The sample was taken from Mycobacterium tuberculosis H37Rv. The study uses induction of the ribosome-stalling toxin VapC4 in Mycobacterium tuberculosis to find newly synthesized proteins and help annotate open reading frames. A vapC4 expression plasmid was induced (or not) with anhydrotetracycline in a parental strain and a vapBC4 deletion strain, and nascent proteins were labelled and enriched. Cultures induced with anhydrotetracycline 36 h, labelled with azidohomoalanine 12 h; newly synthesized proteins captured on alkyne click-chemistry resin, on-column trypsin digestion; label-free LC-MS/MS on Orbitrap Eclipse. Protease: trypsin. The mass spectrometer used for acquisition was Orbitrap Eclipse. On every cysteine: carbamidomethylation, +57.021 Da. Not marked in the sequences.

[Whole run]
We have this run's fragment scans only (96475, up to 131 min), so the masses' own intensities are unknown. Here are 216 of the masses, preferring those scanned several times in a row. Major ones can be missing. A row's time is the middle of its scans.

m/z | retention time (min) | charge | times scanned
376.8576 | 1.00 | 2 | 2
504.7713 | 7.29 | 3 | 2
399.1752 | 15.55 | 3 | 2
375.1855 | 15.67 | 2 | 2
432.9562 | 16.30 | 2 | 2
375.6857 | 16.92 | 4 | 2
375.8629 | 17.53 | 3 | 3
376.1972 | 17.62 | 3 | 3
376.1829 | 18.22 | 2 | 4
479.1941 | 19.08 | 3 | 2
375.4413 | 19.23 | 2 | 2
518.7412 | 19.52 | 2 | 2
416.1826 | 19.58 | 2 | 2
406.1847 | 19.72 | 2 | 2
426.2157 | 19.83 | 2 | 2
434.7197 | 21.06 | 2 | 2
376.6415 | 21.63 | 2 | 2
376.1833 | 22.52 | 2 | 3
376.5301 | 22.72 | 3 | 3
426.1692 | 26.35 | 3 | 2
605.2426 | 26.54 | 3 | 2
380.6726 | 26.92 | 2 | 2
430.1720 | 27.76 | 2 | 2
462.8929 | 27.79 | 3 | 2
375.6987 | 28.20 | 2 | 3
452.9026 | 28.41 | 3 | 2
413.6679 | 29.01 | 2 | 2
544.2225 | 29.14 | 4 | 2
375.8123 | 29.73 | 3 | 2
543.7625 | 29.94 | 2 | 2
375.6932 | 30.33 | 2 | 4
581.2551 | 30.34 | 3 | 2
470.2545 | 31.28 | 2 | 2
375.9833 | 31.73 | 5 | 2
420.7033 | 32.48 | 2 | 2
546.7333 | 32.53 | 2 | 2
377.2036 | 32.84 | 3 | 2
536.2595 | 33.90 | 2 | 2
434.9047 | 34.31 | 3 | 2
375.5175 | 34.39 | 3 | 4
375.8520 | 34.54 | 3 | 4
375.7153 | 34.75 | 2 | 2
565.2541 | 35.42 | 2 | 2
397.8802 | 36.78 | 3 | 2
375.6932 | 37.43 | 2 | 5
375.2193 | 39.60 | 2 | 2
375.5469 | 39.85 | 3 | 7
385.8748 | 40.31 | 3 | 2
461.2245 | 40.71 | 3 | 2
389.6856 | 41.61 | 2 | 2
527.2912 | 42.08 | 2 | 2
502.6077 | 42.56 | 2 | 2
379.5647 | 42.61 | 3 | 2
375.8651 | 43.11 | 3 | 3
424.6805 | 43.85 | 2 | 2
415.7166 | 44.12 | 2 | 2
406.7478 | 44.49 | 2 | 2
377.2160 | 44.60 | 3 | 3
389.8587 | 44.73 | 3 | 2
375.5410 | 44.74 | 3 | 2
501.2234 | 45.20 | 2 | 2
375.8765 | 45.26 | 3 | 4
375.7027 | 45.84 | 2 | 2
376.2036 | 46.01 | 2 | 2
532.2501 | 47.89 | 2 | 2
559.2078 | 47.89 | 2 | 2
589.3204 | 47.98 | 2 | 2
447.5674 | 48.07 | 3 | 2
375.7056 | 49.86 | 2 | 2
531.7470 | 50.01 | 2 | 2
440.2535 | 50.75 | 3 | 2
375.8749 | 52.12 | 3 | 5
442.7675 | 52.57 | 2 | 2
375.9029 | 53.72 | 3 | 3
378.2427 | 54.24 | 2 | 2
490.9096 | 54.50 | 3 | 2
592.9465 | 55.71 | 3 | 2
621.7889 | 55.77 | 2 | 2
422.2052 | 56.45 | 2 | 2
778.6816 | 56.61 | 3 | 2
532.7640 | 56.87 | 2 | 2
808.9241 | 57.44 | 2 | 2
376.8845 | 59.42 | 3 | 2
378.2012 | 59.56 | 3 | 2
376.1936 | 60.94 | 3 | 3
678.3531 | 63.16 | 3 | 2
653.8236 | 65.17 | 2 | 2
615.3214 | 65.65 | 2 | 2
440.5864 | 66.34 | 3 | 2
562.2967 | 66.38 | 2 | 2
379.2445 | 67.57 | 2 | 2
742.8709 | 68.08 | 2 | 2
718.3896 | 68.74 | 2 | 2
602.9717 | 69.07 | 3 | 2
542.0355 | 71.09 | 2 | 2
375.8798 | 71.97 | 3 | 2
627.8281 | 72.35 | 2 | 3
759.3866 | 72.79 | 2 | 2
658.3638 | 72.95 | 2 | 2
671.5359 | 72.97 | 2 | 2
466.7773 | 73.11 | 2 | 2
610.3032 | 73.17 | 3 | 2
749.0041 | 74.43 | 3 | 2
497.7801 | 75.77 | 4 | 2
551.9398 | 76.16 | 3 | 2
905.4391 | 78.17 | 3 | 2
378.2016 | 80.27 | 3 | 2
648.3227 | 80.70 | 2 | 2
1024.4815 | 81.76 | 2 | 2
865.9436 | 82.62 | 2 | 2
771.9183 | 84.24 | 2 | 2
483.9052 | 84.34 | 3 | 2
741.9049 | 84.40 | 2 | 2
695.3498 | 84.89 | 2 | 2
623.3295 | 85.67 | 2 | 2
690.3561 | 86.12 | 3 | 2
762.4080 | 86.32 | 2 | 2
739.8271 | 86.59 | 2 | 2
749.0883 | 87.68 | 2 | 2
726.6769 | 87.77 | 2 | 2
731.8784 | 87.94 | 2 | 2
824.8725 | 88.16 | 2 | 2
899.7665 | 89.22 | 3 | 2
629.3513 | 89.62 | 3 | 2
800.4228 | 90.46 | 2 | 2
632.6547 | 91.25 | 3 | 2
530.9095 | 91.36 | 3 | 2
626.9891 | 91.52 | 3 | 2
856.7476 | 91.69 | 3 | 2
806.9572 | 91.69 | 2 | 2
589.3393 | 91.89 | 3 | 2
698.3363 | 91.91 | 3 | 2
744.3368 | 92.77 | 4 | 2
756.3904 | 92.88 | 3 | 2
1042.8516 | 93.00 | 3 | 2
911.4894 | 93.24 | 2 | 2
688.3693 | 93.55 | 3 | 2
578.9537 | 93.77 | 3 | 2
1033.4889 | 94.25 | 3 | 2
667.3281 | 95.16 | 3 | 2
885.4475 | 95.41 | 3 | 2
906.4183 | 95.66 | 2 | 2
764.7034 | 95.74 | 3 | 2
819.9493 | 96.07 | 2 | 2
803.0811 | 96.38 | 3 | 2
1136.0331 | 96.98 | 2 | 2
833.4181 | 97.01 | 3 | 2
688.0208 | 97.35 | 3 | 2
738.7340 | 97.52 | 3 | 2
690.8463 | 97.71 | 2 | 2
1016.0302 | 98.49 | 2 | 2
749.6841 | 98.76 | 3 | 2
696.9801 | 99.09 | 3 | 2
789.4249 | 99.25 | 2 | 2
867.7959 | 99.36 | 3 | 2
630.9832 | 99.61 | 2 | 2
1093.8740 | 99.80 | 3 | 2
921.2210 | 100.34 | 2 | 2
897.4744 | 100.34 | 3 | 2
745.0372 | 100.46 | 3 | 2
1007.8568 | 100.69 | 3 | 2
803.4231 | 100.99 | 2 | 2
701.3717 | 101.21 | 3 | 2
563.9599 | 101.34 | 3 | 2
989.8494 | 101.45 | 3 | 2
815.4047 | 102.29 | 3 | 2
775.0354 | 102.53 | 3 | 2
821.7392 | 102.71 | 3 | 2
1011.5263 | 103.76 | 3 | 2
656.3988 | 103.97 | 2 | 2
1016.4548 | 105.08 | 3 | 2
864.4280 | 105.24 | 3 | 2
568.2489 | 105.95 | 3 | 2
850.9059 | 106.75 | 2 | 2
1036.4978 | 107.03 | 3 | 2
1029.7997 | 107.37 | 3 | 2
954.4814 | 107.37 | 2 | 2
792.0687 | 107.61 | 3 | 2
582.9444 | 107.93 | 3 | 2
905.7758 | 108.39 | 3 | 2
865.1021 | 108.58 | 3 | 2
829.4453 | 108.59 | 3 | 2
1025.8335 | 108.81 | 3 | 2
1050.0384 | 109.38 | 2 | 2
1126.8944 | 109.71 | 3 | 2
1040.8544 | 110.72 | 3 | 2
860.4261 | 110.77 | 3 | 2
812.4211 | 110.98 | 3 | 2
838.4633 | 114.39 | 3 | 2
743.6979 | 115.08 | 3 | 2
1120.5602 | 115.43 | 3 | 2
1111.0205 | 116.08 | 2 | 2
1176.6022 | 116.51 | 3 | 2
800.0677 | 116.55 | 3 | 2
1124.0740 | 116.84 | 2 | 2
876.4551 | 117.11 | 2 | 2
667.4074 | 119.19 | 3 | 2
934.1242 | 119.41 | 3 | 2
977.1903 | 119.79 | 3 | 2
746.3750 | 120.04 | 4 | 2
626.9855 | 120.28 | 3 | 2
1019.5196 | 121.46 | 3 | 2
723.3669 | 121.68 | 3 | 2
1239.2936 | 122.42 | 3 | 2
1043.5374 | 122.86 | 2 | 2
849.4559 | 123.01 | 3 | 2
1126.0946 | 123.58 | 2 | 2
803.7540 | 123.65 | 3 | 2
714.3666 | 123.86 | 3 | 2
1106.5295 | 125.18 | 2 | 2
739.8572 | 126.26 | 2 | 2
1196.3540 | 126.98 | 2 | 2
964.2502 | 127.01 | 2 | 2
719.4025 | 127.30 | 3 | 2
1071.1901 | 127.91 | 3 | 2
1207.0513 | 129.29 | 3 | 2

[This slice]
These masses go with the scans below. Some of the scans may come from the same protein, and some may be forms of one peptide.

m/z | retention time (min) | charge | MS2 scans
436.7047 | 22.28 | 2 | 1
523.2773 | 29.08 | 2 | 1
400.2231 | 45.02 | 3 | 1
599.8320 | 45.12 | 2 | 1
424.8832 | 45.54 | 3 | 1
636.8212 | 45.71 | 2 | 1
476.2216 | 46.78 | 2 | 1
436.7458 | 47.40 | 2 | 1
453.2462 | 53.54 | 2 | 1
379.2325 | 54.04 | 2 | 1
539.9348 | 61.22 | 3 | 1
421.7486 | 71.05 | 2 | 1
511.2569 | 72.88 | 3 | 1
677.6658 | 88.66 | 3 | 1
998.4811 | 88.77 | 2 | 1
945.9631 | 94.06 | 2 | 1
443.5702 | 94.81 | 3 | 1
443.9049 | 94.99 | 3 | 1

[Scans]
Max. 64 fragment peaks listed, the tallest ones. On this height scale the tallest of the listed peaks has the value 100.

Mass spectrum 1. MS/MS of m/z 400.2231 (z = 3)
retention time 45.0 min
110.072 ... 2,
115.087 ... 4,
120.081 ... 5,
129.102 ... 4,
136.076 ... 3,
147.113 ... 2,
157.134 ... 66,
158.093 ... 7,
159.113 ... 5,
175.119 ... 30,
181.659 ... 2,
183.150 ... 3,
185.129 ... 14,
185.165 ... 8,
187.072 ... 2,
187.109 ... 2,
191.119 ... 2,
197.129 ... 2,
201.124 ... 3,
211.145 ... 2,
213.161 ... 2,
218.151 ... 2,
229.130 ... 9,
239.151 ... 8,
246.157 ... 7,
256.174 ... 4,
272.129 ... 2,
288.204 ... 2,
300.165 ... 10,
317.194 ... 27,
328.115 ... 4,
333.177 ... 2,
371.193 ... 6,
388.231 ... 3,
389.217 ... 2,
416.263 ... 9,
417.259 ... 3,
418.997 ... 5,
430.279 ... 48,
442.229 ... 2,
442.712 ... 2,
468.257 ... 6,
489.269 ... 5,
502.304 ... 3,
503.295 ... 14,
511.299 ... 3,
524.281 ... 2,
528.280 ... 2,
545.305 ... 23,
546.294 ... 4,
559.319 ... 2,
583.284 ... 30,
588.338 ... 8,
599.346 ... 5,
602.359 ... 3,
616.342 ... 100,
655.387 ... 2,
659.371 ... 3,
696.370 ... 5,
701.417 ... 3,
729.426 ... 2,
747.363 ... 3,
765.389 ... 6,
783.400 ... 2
Peak identities: 175.119 is y1, 246.157 is y2, 317.194 is y3, 416.263 is y4, 503.295 is y5, 256.174 is b2, 468.257 is b4, 583.284 is b5, 696.370 is b6, 783.400 is b7, 158.093 is y1-NH3, 229.130 is y2-NH3, 300.165 is y3-NH3, 239.151 is b2-NH3, 120.081 is b2-NH3++, 765.389 is b7-H2O, 328.115 is int(PDD)
Assignment: VRPDDLSVAAR (confidence 99%)
Likely interfering peptide: AIADIAAR (2+), giving 185.129 is b2, 371.193 is b4, 430.279 is y4, 545.305 is y5, 616.342 is y6, 729.426 is y7

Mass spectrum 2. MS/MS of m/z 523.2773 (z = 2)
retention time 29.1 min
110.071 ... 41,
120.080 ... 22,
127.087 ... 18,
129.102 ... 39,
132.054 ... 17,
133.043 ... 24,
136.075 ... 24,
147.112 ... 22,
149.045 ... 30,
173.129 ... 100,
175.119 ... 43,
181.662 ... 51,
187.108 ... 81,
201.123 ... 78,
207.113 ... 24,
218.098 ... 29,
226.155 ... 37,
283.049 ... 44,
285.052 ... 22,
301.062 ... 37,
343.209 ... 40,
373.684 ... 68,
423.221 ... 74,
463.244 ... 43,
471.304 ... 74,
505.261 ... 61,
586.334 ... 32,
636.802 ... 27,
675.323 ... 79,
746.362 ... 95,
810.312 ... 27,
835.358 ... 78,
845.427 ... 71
Peak identities: 175.119 is y1, 343.209 is y3, 471.304 is y4, 586.334 is y5, 746.362 is y6, 373.684 is y6++, 845.427 is y7, 423.221 is y7++, 201.123 is b2, 173.129 is a2, 226.155 is int(KP), 133.043 is imm. C(cam)
Assignment: SLVCDKPAR (confidence 99%)

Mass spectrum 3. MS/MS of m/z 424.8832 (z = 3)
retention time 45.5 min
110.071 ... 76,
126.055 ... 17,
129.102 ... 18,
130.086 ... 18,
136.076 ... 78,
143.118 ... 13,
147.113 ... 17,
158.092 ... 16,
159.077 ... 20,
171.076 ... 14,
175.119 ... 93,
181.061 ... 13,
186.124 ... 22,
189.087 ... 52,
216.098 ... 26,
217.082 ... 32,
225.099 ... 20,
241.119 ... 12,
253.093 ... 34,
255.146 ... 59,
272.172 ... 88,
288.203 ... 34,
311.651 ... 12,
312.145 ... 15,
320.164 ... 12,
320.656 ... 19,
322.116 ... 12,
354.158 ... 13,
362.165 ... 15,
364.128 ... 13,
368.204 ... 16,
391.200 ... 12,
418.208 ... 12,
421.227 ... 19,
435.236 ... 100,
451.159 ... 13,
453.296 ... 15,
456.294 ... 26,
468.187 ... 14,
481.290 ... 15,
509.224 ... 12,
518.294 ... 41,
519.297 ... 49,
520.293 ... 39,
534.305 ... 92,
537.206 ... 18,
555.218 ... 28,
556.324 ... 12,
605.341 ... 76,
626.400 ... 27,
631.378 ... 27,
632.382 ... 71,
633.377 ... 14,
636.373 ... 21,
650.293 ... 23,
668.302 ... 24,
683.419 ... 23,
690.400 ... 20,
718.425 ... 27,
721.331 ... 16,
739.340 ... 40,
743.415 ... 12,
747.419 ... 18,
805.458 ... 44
Peak identities: 175.119 is y1, 272.172 is y2, 435.236 is y3, 534.305 is y4, 605.341 is y5, 718.425 is y6, 805.458 is y7, 216.098 is b2, 468.187 is b4, 555.218 is b5, 668.302 is b6, 739.340 is b7, 158.092 is y1-NH3, 255.146 is y2-NH3, 418.208 is y3-NH3, 451.159 is b4-NH3, 537.206 is b5-H2O, 650.293 is b6-H2O, 721.331 is b7-H2O, 225.099 is int(HS), 253.093 is int(DH), 110.071 is imm. H, 136.076 is imm. Y
Assignment: SQDHSLAVYPR (confidence 99%)

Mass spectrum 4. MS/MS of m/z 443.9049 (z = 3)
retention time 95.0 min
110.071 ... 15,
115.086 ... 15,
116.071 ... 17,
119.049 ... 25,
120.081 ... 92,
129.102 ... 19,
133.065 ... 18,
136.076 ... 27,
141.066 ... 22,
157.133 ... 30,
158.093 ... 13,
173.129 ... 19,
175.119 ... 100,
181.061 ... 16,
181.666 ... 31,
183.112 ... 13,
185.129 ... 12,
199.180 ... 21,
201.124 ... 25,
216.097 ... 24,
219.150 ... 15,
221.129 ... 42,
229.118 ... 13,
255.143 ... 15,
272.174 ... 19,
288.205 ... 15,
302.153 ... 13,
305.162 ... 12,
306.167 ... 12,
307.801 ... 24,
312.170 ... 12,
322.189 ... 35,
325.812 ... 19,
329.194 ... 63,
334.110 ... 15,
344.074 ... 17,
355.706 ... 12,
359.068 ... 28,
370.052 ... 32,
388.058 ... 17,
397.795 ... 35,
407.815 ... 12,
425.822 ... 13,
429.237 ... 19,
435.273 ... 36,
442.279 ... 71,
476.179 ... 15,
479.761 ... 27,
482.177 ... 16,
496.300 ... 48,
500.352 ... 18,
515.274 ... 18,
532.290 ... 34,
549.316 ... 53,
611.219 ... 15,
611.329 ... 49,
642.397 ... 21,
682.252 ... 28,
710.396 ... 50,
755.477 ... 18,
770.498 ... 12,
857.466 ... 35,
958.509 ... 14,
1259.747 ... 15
Peak identities: 175.119 is y1, 288.205 is y2, 496.300 is y4, 611.329 is y5, 306.167 is y5++, 710.396 is y6, 355.706 is y6++, 857.466 is y7, 429.237 is y7++, 958.509 is y8, 479.761 is y8++, 515.274 is y9++, 158.093 is y1-NH3, 322.189 is int(HAL), 110.071 is imm. H, 120.081 is imm. F
Assignment: ADLATFVDHALR via the M+1 peak (confidence 98%)

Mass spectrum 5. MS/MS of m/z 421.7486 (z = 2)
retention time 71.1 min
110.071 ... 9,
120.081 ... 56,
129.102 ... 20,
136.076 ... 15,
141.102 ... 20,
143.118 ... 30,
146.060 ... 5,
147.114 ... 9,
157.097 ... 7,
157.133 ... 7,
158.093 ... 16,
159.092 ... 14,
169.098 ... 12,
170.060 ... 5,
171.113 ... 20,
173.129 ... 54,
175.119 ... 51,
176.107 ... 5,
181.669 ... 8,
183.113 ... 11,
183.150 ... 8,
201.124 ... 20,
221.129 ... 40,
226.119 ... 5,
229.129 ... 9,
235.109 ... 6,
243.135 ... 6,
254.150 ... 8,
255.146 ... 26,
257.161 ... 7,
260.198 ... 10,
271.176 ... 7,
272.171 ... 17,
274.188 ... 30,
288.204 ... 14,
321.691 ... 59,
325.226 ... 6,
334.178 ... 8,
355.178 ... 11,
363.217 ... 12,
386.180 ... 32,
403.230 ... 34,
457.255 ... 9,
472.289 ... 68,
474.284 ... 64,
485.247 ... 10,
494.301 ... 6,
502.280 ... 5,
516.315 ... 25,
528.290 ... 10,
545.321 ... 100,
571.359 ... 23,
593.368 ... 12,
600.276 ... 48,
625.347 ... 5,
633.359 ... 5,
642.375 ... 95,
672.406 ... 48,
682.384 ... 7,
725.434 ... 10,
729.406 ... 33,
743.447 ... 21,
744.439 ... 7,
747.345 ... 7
Peak identities: 175.119 is y1, 288.204 is y2, 474.284 is y3, 545.321 is y4, 642.375 is y5, 321.691 is y5++, 729.406 is y6, 201.124 is b2, 158.093 is y1-NH3, 271.176 is y2-NH3, 457.255 is y3-NH3, 528.290 is y4-NH3, 625.347 is y5-NH3, 183.113 is b2-H2O, 173.129 is a2, 141.102 is int(PA-CO), 169.098 is int(PA), 355.178 is int(PAW), 159.092 is imm. W
Assignment: ISPAWLR (confidence 99%)
Likely interfering peptide: VATVSLPR (2+), giving 171.113 is b2, 272.171 is y2, 472.289 is y4, 571.359 is y5, 672.406 is y6, 743.447 is y7

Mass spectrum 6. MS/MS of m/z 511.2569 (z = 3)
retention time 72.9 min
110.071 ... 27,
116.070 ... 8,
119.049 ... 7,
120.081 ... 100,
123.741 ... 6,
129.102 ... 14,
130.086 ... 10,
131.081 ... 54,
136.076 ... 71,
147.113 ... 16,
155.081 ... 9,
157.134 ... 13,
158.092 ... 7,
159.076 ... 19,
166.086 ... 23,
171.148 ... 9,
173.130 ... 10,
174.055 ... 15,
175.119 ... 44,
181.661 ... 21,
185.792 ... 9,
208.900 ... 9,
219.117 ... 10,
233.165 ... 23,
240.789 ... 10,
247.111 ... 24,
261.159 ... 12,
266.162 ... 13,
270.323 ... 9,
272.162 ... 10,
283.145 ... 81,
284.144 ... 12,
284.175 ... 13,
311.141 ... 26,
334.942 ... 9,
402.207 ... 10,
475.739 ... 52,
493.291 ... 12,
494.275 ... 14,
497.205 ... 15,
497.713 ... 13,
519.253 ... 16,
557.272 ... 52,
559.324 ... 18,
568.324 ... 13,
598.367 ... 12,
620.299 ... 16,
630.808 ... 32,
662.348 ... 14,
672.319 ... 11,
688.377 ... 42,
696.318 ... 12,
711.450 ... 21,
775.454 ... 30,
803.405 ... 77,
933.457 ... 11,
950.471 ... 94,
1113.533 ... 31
Peak identities: 175.119 is y1, 688.377 is y5, 803.405 is y6, 402.207 is y6++, 950.471 is y7, 475.739 is y7++, 1113.533 is y8, 557.272 is y8++, 630.808 is y9++, 159.076 is b2, 272.162 is b3, 158.092 is y1-NH3, 933.457 is y7-NH3, 131.081 is a2, 233.165 is int(IF-CO), 261.159 is int(IF), 283.145 is int(FY-CO), 311.141 is int(FY), 120.081 is imm. F, 136.076 is imm. Y
Assignment: SAIFYFDEQQKR (confidence 99%)

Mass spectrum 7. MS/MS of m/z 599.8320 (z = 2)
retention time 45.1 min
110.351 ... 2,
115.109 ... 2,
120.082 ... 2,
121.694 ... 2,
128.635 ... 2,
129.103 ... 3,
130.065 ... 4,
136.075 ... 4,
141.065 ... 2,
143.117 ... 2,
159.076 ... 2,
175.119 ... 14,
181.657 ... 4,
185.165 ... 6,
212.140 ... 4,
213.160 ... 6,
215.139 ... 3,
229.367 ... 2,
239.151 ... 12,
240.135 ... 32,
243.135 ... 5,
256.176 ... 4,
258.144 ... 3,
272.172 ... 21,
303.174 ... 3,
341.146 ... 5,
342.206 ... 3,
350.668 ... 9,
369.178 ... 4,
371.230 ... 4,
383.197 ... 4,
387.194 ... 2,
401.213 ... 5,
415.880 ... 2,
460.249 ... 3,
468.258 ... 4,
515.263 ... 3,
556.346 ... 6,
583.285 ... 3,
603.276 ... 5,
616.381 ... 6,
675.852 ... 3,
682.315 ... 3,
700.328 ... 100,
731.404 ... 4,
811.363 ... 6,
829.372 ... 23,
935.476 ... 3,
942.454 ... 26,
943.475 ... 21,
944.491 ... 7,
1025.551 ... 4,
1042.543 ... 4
Same neutral mass as scan 1, in a different charge state and at about the same time. The peaks in common include that scan's b2, b4, b5 and y1.
Peak identities: 175.119 is y1, 616.381 is y6, 731.404 is y7, 943.475 is y9, 256.176 is b2, 468.258 is b4, 583.285 is b5, 239.151 is b2-NH3, 383.197 is b7-H2O++
Assignment: VRPDDLSVAAR (confidence 90%)
Likely interfering peptide: GTVLEPSDEPR (2+), giving 159.076 is b2, 258.144 is b3, 272.172 is y2, 371.230 is b4, 401.213 is y3, 603.276 is y5, 700.328 is y6, 829.372 is y7, 942.454 is y8

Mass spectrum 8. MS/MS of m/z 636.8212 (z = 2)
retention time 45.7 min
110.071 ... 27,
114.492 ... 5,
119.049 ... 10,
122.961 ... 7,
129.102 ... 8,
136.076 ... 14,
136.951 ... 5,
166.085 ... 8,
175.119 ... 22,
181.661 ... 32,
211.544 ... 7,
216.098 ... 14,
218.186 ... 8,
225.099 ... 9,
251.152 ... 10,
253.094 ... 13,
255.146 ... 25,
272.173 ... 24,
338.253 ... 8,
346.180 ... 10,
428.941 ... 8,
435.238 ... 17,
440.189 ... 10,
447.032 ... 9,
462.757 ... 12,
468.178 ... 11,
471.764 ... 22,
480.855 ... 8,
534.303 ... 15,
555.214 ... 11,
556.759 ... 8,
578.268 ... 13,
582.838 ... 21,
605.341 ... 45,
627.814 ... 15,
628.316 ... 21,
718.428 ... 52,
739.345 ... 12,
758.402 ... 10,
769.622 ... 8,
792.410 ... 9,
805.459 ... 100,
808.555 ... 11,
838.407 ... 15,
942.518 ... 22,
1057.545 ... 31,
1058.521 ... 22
Same neutral mass as scan 3, in a different charge state and at about the same time. Recurring here: that scan's b7, y1, y2, y3, y4, y5, y6 and y7.
Peak identities: 175.119 is y1, 272.173 is y2, 435.238 is y3, 534.303 is y4, 605.341 is y5, 718.428 is y6, 805.459 is y7, 942.518 is y8, 471.764 is y8++, 1057.545 is y9, 216.098 is b2, 468.178 is b4, 555.214 is b5, 739.345 is b7, 838.407 is b8, 255.146 is y2-NH3, 462.757 is y8-H2O++, 440.189 is a4, 627.814 is p-H2O++, 628.316 is p-NH3++, 225.099 is int(HS), 253.094 is int(DH), 110.071 is imm. H, 136.076 is imm. Y
Assignment: SQDHSLAVYPR (confidence 99%)

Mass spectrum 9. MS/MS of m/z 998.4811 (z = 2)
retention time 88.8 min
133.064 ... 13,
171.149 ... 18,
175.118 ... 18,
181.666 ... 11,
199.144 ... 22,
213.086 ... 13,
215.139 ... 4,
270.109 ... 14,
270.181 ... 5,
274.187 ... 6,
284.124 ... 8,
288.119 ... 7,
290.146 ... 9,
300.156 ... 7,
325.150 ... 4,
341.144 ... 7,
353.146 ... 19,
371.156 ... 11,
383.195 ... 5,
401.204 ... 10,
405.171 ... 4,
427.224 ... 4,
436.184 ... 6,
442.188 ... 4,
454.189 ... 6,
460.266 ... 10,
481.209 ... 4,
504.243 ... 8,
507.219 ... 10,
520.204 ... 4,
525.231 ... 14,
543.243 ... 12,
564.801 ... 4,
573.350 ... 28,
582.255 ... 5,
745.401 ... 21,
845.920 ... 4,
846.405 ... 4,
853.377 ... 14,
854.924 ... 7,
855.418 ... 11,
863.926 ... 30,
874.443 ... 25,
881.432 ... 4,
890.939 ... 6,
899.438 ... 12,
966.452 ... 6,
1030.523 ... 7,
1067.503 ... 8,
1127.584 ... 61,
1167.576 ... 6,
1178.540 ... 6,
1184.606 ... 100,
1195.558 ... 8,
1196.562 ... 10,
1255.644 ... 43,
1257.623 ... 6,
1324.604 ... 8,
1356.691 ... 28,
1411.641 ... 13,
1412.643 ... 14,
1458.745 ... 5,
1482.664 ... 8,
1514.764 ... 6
Peak identities: 290.146 is y2, 405.171 is y3, 504.243 is y4, 853.377 is y7, 966.452 is y8, 1067.503 is y9, 1195.558 is y10, 1324.604 is y11, 1411.641 is y12, 1482.664 is y13, 215.139 is b2, 401.204 is b4, 1178.540 is y10-NH3, 383.195 is b4-H2O, 1196.562 is y10 13C, 1412.643 is y12 13C
Assignment: LTGELASEQTLSFDVDRD (confidence 90%)
Likely interfering peptide: VVAPDGTTAGPGVEGDLWVR (2+), giving 175.118 is y1, 199.144 is b2, 270.181 is b3, 274.187 is y2, 460.266 is y3, 573.350 is y4, 745.401 is y6, 874.443 is y7, 1127.584 is y10, 1184.606 is y11, 1255.644 is y12, 1356.691 is y13, 1514.764 is y15

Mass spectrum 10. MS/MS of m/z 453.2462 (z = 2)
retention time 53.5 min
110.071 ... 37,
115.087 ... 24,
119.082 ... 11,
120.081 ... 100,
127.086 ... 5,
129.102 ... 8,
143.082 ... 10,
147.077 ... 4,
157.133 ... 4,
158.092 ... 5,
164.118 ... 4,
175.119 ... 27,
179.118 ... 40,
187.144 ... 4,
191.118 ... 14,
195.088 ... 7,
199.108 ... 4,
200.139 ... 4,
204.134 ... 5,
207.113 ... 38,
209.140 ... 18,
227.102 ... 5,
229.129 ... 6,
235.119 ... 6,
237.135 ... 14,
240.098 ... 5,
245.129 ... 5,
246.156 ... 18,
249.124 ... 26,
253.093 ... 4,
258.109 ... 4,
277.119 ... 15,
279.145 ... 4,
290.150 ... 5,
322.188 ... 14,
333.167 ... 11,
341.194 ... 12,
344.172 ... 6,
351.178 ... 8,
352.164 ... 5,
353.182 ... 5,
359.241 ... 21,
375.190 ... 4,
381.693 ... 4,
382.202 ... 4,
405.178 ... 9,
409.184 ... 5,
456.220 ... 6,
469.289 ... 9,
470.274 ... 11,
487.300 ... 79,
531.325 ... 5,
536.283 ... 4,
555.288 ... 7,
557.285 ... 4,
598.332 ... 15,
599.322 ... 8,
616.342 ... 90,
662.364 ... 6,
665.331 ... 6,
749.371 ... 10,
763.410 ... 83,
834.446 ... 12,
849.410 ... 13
Peak identities: 175.119 is y1, 246.156 is y2, 359.241 is y3, 487.300 is y4, 616.342 is y5, 763.410 is y6, 834.446 is y7, 143.082 is b2, 290.150 is b3, 158.092 is y1-NH3, 229.129 is y2-NH3, 469.289 is y4-H2O, 470.274 is y4-NH3, 598.332 is y5-H2O, 115.087 is a2, 240.098 is int(EQ-H2O), 249.124 is int(FE-CO), 258.109 is int(EQ), 277.119 is int(FE), 405.178 is int(FEQ), 120.081 is imm. F
Assignment: AAFEQLAR (confidence 99%)

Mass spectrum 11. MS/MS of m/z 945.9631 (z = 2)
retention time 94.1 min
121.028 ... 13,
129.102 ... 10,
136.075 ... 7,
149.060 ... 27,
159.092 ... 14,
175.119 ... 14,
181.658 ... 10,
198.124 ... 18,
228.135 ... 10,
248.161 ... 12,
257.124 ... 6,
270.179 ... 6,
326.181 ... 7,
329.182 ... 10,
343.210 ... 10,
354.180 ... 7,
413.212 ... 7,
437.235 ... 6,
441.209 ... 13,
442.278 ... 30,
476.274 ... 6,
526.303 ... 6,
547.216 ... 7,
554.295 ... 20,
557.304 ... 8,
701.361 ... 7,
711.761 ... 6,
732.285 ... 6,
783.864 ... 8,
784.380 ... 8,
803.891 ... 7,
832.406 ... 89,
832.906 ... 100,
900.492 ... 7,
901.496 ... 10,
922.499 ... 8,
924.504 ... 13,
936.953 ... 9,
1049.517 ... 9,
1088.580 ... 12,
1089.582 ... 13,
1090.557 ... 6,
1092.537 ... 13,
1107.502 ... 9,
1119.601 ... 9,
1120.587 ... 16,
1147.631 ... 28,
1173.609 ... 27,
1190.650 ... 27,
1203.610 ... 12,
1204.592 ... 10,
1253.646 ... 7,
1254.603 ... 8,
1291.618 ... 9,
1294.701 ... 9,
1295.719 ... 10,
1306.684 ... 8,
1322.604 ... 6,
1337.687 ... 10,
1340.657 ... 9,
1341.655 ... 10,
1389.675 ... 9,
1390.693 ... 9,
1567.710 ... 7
Peak identities: 175.119 is y1, 343.210 is y3, 442.278 is y4, 557.304 is y5, 1049.517 is y9, 1340.657 is y12, 783.864 is y14++, 832.406 is y15++, 228.135 is b3, 326.181 is y3-NH3, 936.953 is p-H2O++, 136.075 is imm. Y, 832.906 is y15++ 13C, 1341.655 is y12 13C
Assignment: GGLPPESGFTYLDDVPAR (confidence 90%)

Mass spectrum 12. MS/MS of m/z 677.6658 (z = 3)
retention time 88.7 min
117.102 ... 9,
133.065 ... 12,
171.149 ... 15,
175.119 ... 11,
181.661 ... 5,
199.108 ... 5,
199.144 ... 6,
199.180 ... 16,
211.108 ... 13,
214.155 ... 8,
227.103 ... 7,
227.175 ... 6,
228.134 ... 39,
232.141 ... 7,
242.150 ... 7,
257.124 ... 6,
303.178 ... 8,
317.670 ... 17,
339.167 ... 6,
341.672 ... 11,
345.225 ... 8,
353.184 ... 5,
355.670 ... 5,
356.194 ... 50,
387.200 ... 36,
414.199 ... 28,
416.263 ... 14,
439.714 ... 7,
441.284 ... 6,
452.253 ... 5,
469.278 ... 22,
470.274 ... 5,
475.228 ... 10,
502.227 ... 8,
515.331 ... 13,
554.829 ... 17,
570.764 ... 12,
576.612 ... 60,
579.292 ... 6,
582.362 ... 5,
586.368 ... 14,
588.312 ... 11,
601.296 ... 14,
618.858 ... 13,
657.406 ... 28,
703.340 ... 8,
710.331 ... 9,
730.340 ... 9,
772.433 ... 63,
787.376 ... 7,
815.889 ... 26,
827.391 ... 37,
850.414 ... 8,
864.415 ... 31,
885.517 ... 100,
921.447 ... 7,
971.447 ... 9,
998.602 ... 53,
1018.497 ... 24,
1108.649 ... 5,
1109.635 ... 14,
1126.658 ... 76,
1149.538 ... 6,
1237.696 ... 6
Peak identities: no ion series assigned
Assignment: none found
Seems to contain ions of: VQQIIDAAVALGR (2+), giving 175.119 is y1, 228.134 is b2, 232.141 is y2, 345.225 is y3, 356.194 is b3, 416.263 is y4, 469.278 is b4, 515.331 is y5, 582.362 is b5, 586.368 is y6, 657.406 is y7, 772.433 is y8, 885.517 is y9, 998.602 is y10, 1126.658 is y11

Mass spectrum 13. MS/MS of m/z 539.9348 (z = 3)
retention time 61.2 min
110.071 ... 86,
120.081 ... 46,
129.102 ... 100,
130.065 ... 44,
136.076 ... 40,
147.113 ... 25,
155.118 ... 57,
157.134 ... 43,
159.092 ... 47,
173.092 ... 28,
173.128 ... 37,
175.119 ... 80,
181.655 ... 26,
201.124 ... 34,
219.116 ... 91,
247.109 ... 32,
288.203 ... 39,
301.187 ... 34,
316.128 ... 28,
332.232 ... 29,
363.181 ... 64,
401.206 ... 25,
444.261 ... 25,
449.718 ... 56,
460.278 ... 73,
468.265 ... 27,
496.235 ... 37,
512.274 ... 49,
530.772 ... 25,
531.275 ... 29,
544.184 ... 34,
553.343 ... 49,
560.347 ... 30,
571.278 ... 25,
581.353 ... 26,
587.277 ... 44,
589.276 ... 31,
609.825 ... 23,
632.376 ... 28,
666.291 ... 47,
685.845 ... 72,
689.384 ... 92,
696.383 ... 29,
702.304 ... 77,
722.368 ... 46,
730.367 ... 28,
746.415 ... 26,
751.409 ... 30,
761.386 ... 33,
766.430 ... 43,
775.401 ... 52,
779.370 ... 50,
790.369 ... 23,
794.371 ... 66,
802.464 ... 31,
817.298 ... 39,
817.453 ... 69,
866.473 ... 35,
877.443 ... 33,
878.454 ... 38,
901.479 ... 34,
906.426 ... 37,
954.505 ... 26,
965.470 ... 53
Peak identities: no ion series assigned
Assignment: unknown
Seems to contain ions of: HM[Oxidation]GSDWSIEIDGKK (3+), giving 147.113 is y1, 332.232 is y3, 544.184 is b5, 689.384 is y6, 802.464 is y7, 817.298 is b7

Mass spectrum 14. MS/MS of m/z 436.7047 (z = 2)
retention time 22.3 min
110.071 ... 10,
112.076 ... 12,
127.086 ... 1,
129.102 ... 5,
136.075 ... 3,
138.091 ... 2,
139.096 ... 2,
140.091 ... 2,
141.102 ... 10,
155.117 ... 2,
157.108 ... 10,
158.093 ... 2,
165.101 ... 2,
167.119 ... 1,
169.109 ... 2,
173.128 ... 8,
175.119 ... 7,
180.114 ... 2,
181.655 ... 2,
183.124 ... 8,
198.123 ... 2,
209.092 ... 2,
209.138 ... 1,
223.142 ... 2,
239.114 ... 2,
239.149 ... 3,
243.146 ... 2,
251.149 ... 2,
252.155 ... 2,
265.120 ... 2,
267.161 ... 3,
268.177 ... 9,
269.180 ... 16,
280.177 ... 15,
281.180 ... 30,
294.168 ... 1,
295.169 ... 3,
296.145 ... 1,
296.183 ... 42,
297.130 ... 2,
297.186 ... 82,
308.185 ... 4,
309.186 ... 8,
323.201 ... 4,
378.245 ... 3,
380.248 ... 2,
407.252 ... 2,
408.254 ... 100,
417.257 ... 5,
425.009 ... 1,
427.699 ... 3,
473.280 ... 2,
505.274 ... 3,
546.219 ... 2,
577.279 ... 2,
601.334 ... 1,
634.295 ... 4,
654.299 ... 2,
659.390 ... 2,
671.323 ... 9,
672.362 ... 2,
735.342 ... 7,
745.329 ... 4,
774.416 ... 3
Peak identities: 175.119 is y1, 634.295 is y5, 735.342 is y6, 239.114 is b2, 157.108 is y1-H2O, 158.093 is y1-NH3, 427.699 is p-H2O++, 110.071 is imm. H
Assignment: HTSEGWR (confidence 85%)

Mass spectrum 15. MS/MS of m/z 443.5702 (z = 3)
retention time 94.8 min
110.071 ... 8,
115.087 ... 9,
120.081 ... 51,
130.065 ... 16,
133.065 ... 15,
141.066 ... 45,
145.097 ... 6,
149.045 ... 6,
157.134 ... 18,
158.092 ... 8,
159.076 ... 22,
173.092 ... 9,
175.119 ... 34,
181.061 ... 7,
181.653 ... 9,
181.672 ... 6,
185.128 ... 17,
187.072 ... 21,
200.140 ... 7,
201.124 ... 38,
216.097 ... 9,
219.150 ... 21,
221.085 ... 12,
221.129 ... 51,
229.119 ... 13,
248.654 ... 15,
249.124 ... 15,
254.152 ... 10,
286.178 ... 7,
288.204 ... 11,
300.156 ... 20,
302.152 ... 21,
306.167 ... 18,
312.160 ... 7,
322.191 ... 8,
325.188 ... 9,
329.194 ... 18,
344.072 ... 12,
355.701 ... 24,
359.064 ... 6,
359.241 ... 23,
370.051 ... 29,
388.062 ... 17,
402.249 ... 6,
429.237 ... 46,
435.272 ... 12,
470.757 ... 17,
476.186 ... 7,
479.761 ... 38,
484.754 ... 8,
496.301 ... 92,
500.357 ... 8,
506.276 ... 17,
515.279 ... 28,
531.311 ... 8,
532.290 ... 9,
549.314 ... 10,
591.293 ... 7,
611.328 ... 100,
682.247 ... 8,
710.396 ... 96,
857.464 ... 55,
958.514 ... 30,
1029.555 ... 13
Peak identities: 175.119 is y1, 288.204 is y2, 359.241 is y3, 496.301 is y4, 248.654 is y4++, 611.328 is y5, 306.167 is y5++, 710.396 is y6, 355.701 is y6++, 857.464 is y7, 429.237 is y7++, 958.514 is y8, 479.761 is y8++, 1029.555 is y9, 515.279 is y9++, 187.072 is b2, 300.156 is b3, 158.092 is y1-NH3, 470.757 is y8-H2O++, 506.276 is y9-H2O++, 159.076 is a2, 145.097 is int(AT-CO), 157.134 is int(LA-CO), 173.092 is int(AT), 185.128 is int(LA), 201.124 is int(DL-CO), 221.129 is int(TF-CO), 229.119 is int(DL), 249.124 is int(TF), 286.178 is int(LAT), 322.191 is int(HAL), 110.071 is imm. H, 120.081 is imm. F
Assignment: ADLATFVDHALR (confidence 99%)

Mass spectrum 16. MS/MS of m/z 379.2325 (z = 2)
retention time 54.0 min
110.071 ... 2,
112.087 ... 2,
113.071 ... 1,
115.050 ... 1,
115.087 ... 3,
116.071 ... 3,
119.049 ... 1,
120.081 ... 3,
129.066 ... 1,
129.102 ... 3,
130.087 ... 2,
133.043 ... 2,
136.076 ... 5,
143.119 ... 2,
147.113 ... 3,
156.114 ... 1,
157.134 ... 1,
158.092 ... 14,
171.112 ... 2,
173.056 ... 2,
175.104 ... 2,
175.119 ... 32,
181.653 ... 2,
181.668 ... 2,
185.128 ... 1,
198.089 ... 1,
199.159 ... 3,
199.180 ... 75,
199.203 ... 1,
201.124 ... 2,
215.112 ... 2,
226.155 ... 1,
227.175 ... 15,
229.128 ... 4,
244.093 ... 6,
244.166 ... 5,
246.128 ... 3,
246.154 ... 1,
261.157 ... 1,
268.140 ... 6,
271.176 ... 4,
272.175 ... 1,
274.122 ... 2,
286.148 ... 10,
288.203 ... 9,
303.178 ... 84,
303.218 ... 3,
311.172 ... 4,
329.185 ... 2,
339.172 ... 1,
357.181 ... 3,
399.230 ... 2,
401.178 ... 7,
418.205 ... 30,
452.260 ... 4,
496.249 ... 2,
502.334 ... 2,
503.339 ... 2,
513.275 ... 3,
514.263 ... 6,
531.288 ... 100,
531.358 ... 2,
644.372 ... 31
Peak identities: 175.119 is y1, 246.154 is y2, 303.178 is y3, 418.205 is y4, 531.288 is y5, 644.372 is y6, 227.175 is b2, 158.092 is y1-NH3, 229.128 is y2-NH3, 286.148 is y3-NH3, 401.178 is y4-NH3, 513.275 is y5-H2O, 514.263 is y5-NH3, 199.180 is a2, 129.066 is int(GA), 173.056 is int(DG), 244.093 is int(DGA), 112.087 is imm. R-NH3
Assignment: LLLDGAR (confidence 99%)

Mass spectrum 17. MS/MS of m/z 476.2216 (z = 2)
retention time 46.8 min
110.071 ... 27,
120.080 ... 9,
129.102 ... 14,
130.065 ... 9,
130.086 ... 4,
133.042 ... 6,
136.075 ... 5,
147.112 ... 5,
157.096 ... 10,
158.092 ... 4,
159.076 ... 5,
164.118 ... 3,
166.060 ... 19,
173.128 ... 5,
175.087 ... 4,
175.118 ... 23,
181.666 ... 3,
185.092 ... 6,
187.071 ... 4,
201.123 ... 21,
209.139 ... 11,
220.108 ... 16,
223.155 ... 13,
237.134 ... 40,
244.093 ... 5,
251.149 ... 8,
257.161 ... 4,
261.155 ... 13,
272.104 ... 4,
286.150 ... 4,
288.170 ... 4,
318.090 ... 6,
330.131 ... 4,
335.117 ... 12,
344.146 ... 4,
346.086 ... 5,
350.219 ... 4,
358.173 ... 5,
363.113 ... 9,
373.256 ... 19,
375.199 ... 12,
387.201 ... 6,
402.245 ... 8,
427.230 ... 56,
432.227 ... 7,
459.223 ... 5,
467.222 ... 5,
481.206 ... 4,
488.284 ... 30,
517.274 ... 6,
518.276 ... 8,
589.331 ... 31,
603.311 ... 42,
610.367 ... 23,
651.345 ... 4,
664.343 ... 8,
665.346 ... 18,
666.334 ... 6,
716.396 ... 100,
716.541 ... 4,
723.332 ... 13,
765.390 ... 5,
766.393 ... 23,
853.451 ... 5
Peak identities: no ion series assigned
Assignment: no peptide assigned
Seems to contain ions of: VHIDDVVR (2+), giving 175.118 is y1, 237.134 is b2, 350.219 is b3, 373.256 is y3, 488.284 is y4, 603.311 is y5, 716.396 is y6, 853.451 is y7

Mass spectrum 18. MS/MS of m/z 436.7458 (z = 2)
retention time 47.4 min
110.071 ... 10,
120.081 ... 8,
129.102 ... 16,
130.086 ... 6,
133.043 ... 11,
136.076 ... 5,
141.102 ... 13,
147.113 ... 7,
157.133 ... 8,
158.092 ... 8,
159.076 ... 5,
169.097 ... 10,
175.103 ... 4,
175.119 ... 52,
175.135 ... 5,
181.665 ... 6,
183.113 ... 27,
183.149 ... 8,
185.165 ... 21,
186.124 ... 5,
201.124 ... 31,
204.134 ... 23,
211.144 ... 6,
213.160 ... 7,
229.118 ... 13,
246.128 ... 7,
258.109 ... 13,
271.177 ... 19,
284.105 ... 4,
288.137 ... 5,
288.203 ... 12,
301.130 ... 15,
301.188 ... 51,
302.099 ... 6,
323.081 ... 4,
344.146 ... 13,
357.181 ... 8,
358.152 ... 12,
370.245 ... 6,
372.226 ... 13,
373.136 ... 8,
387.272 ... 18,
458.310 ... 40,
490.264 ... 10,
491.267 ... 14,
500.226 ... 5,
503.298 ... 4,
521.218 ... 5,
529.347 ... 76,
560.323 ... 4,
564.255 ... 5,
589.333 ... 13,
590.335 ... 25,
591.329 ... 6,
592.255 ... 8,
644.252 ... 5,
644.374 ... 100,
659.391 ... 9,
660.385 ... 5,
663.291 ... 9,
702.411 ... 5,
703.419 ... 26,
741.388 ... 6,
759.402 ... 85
Peak identities: 175.119 is y1, 288.203 is y2, 387.272 is y3, 458.310 is y4, 529.347 is y5, 644.374 is y6, 759.402 is y7, 229.118 is b2, 344.146 is b3, 158.092 is y1-NH3, 271.177 is y2-NH3, 370.245 is y3-NH3, 741.388 is y7-H2O, 201.124 is a2, 185.165 is int(VI-CO), 213.160 is int(VI), 258.109 is int(DAA), 302.099 is int(DDA), 357.181 is int(DAAV), 373.136 is int(DDAA)
Assignment: LDDAAVIR (confidence 99%)
Likely interfering peptide: YHGYAACLAPGK (3+), giving 147.113 is y1, 204.134 is y2, 301.130 is b2, 301.188 is y3, 358.152 is b3, 372.226 is y4, 521.218 is b4, 592.255 is b5, 663.291 is b6

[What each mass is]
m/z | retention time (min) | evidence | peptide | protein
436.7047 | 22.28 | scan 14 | HTSEGWR | scpB
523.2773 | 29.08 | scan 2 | SLVCDKPAR | Rv2026c
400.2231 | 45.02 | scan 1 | VRPDDLSVAAR | Uncharacterized protein (I6X4D6)
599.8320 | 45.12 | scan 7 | VRPDDLSVAAR | Uncharacterized protein (I6X4D6)
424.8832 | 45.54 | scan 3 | SQDHSLAVYPR | mraZ
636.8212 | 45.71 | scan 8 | SQDHSLAVYPR | mraZ
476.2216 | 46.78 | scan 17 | unknown | -
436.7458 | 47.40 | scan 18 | LDDAAVIR | Uncharacterized protein (I6X4D6)
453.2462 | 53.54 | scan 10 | AAFEQLAR | mraZ
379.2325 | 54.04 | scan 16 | LLLDGAR | scpB
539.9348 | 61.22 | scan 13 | unknown | -
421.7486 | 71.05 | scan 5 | ISPAWLR | Uncharacterized protein (I6X4D6)
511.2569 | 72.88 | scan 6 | SAIFYFDEQQKR | msrA
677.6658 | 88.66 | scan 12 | unknown | -
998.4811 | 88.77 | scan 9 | LTGELASEQTLSFDVDRD | scpB
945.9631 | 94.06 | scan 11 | GGLPPESGFTYLDDVPAR | Uncharacterized protein (I6X4D6)
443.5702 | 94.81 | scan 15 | ADLATFVDHALR | Uncharacterized protein (I6X4D6)
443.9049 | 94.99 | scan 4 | ADLATFVDHALR via the M+1 peak | Uncharacterized protein (I6X4D6)

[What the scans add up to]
- Scans 1, 4, 5, 7, 11, 15 and 18: 5 peptides of Uncharacterized protein (Rv2474c, I6X4D6). These scans cover residues 15-34, 63-73, 100-117 and 191-197 of its 217 residues.
- Scans 3, 8 and 10: 2 peptides of Transcriptional regulator MraZ (mraZ, P9WJN9). These scans cover residues 35-53 of its 143 residues.
- Scans 9, 14 and 16: 3 peptides of Possible segregation and condensation protein ScpB (scpB, I6XCB2). These scans cover residues 81-87, 101-107 and 214-231 of its 231 residues.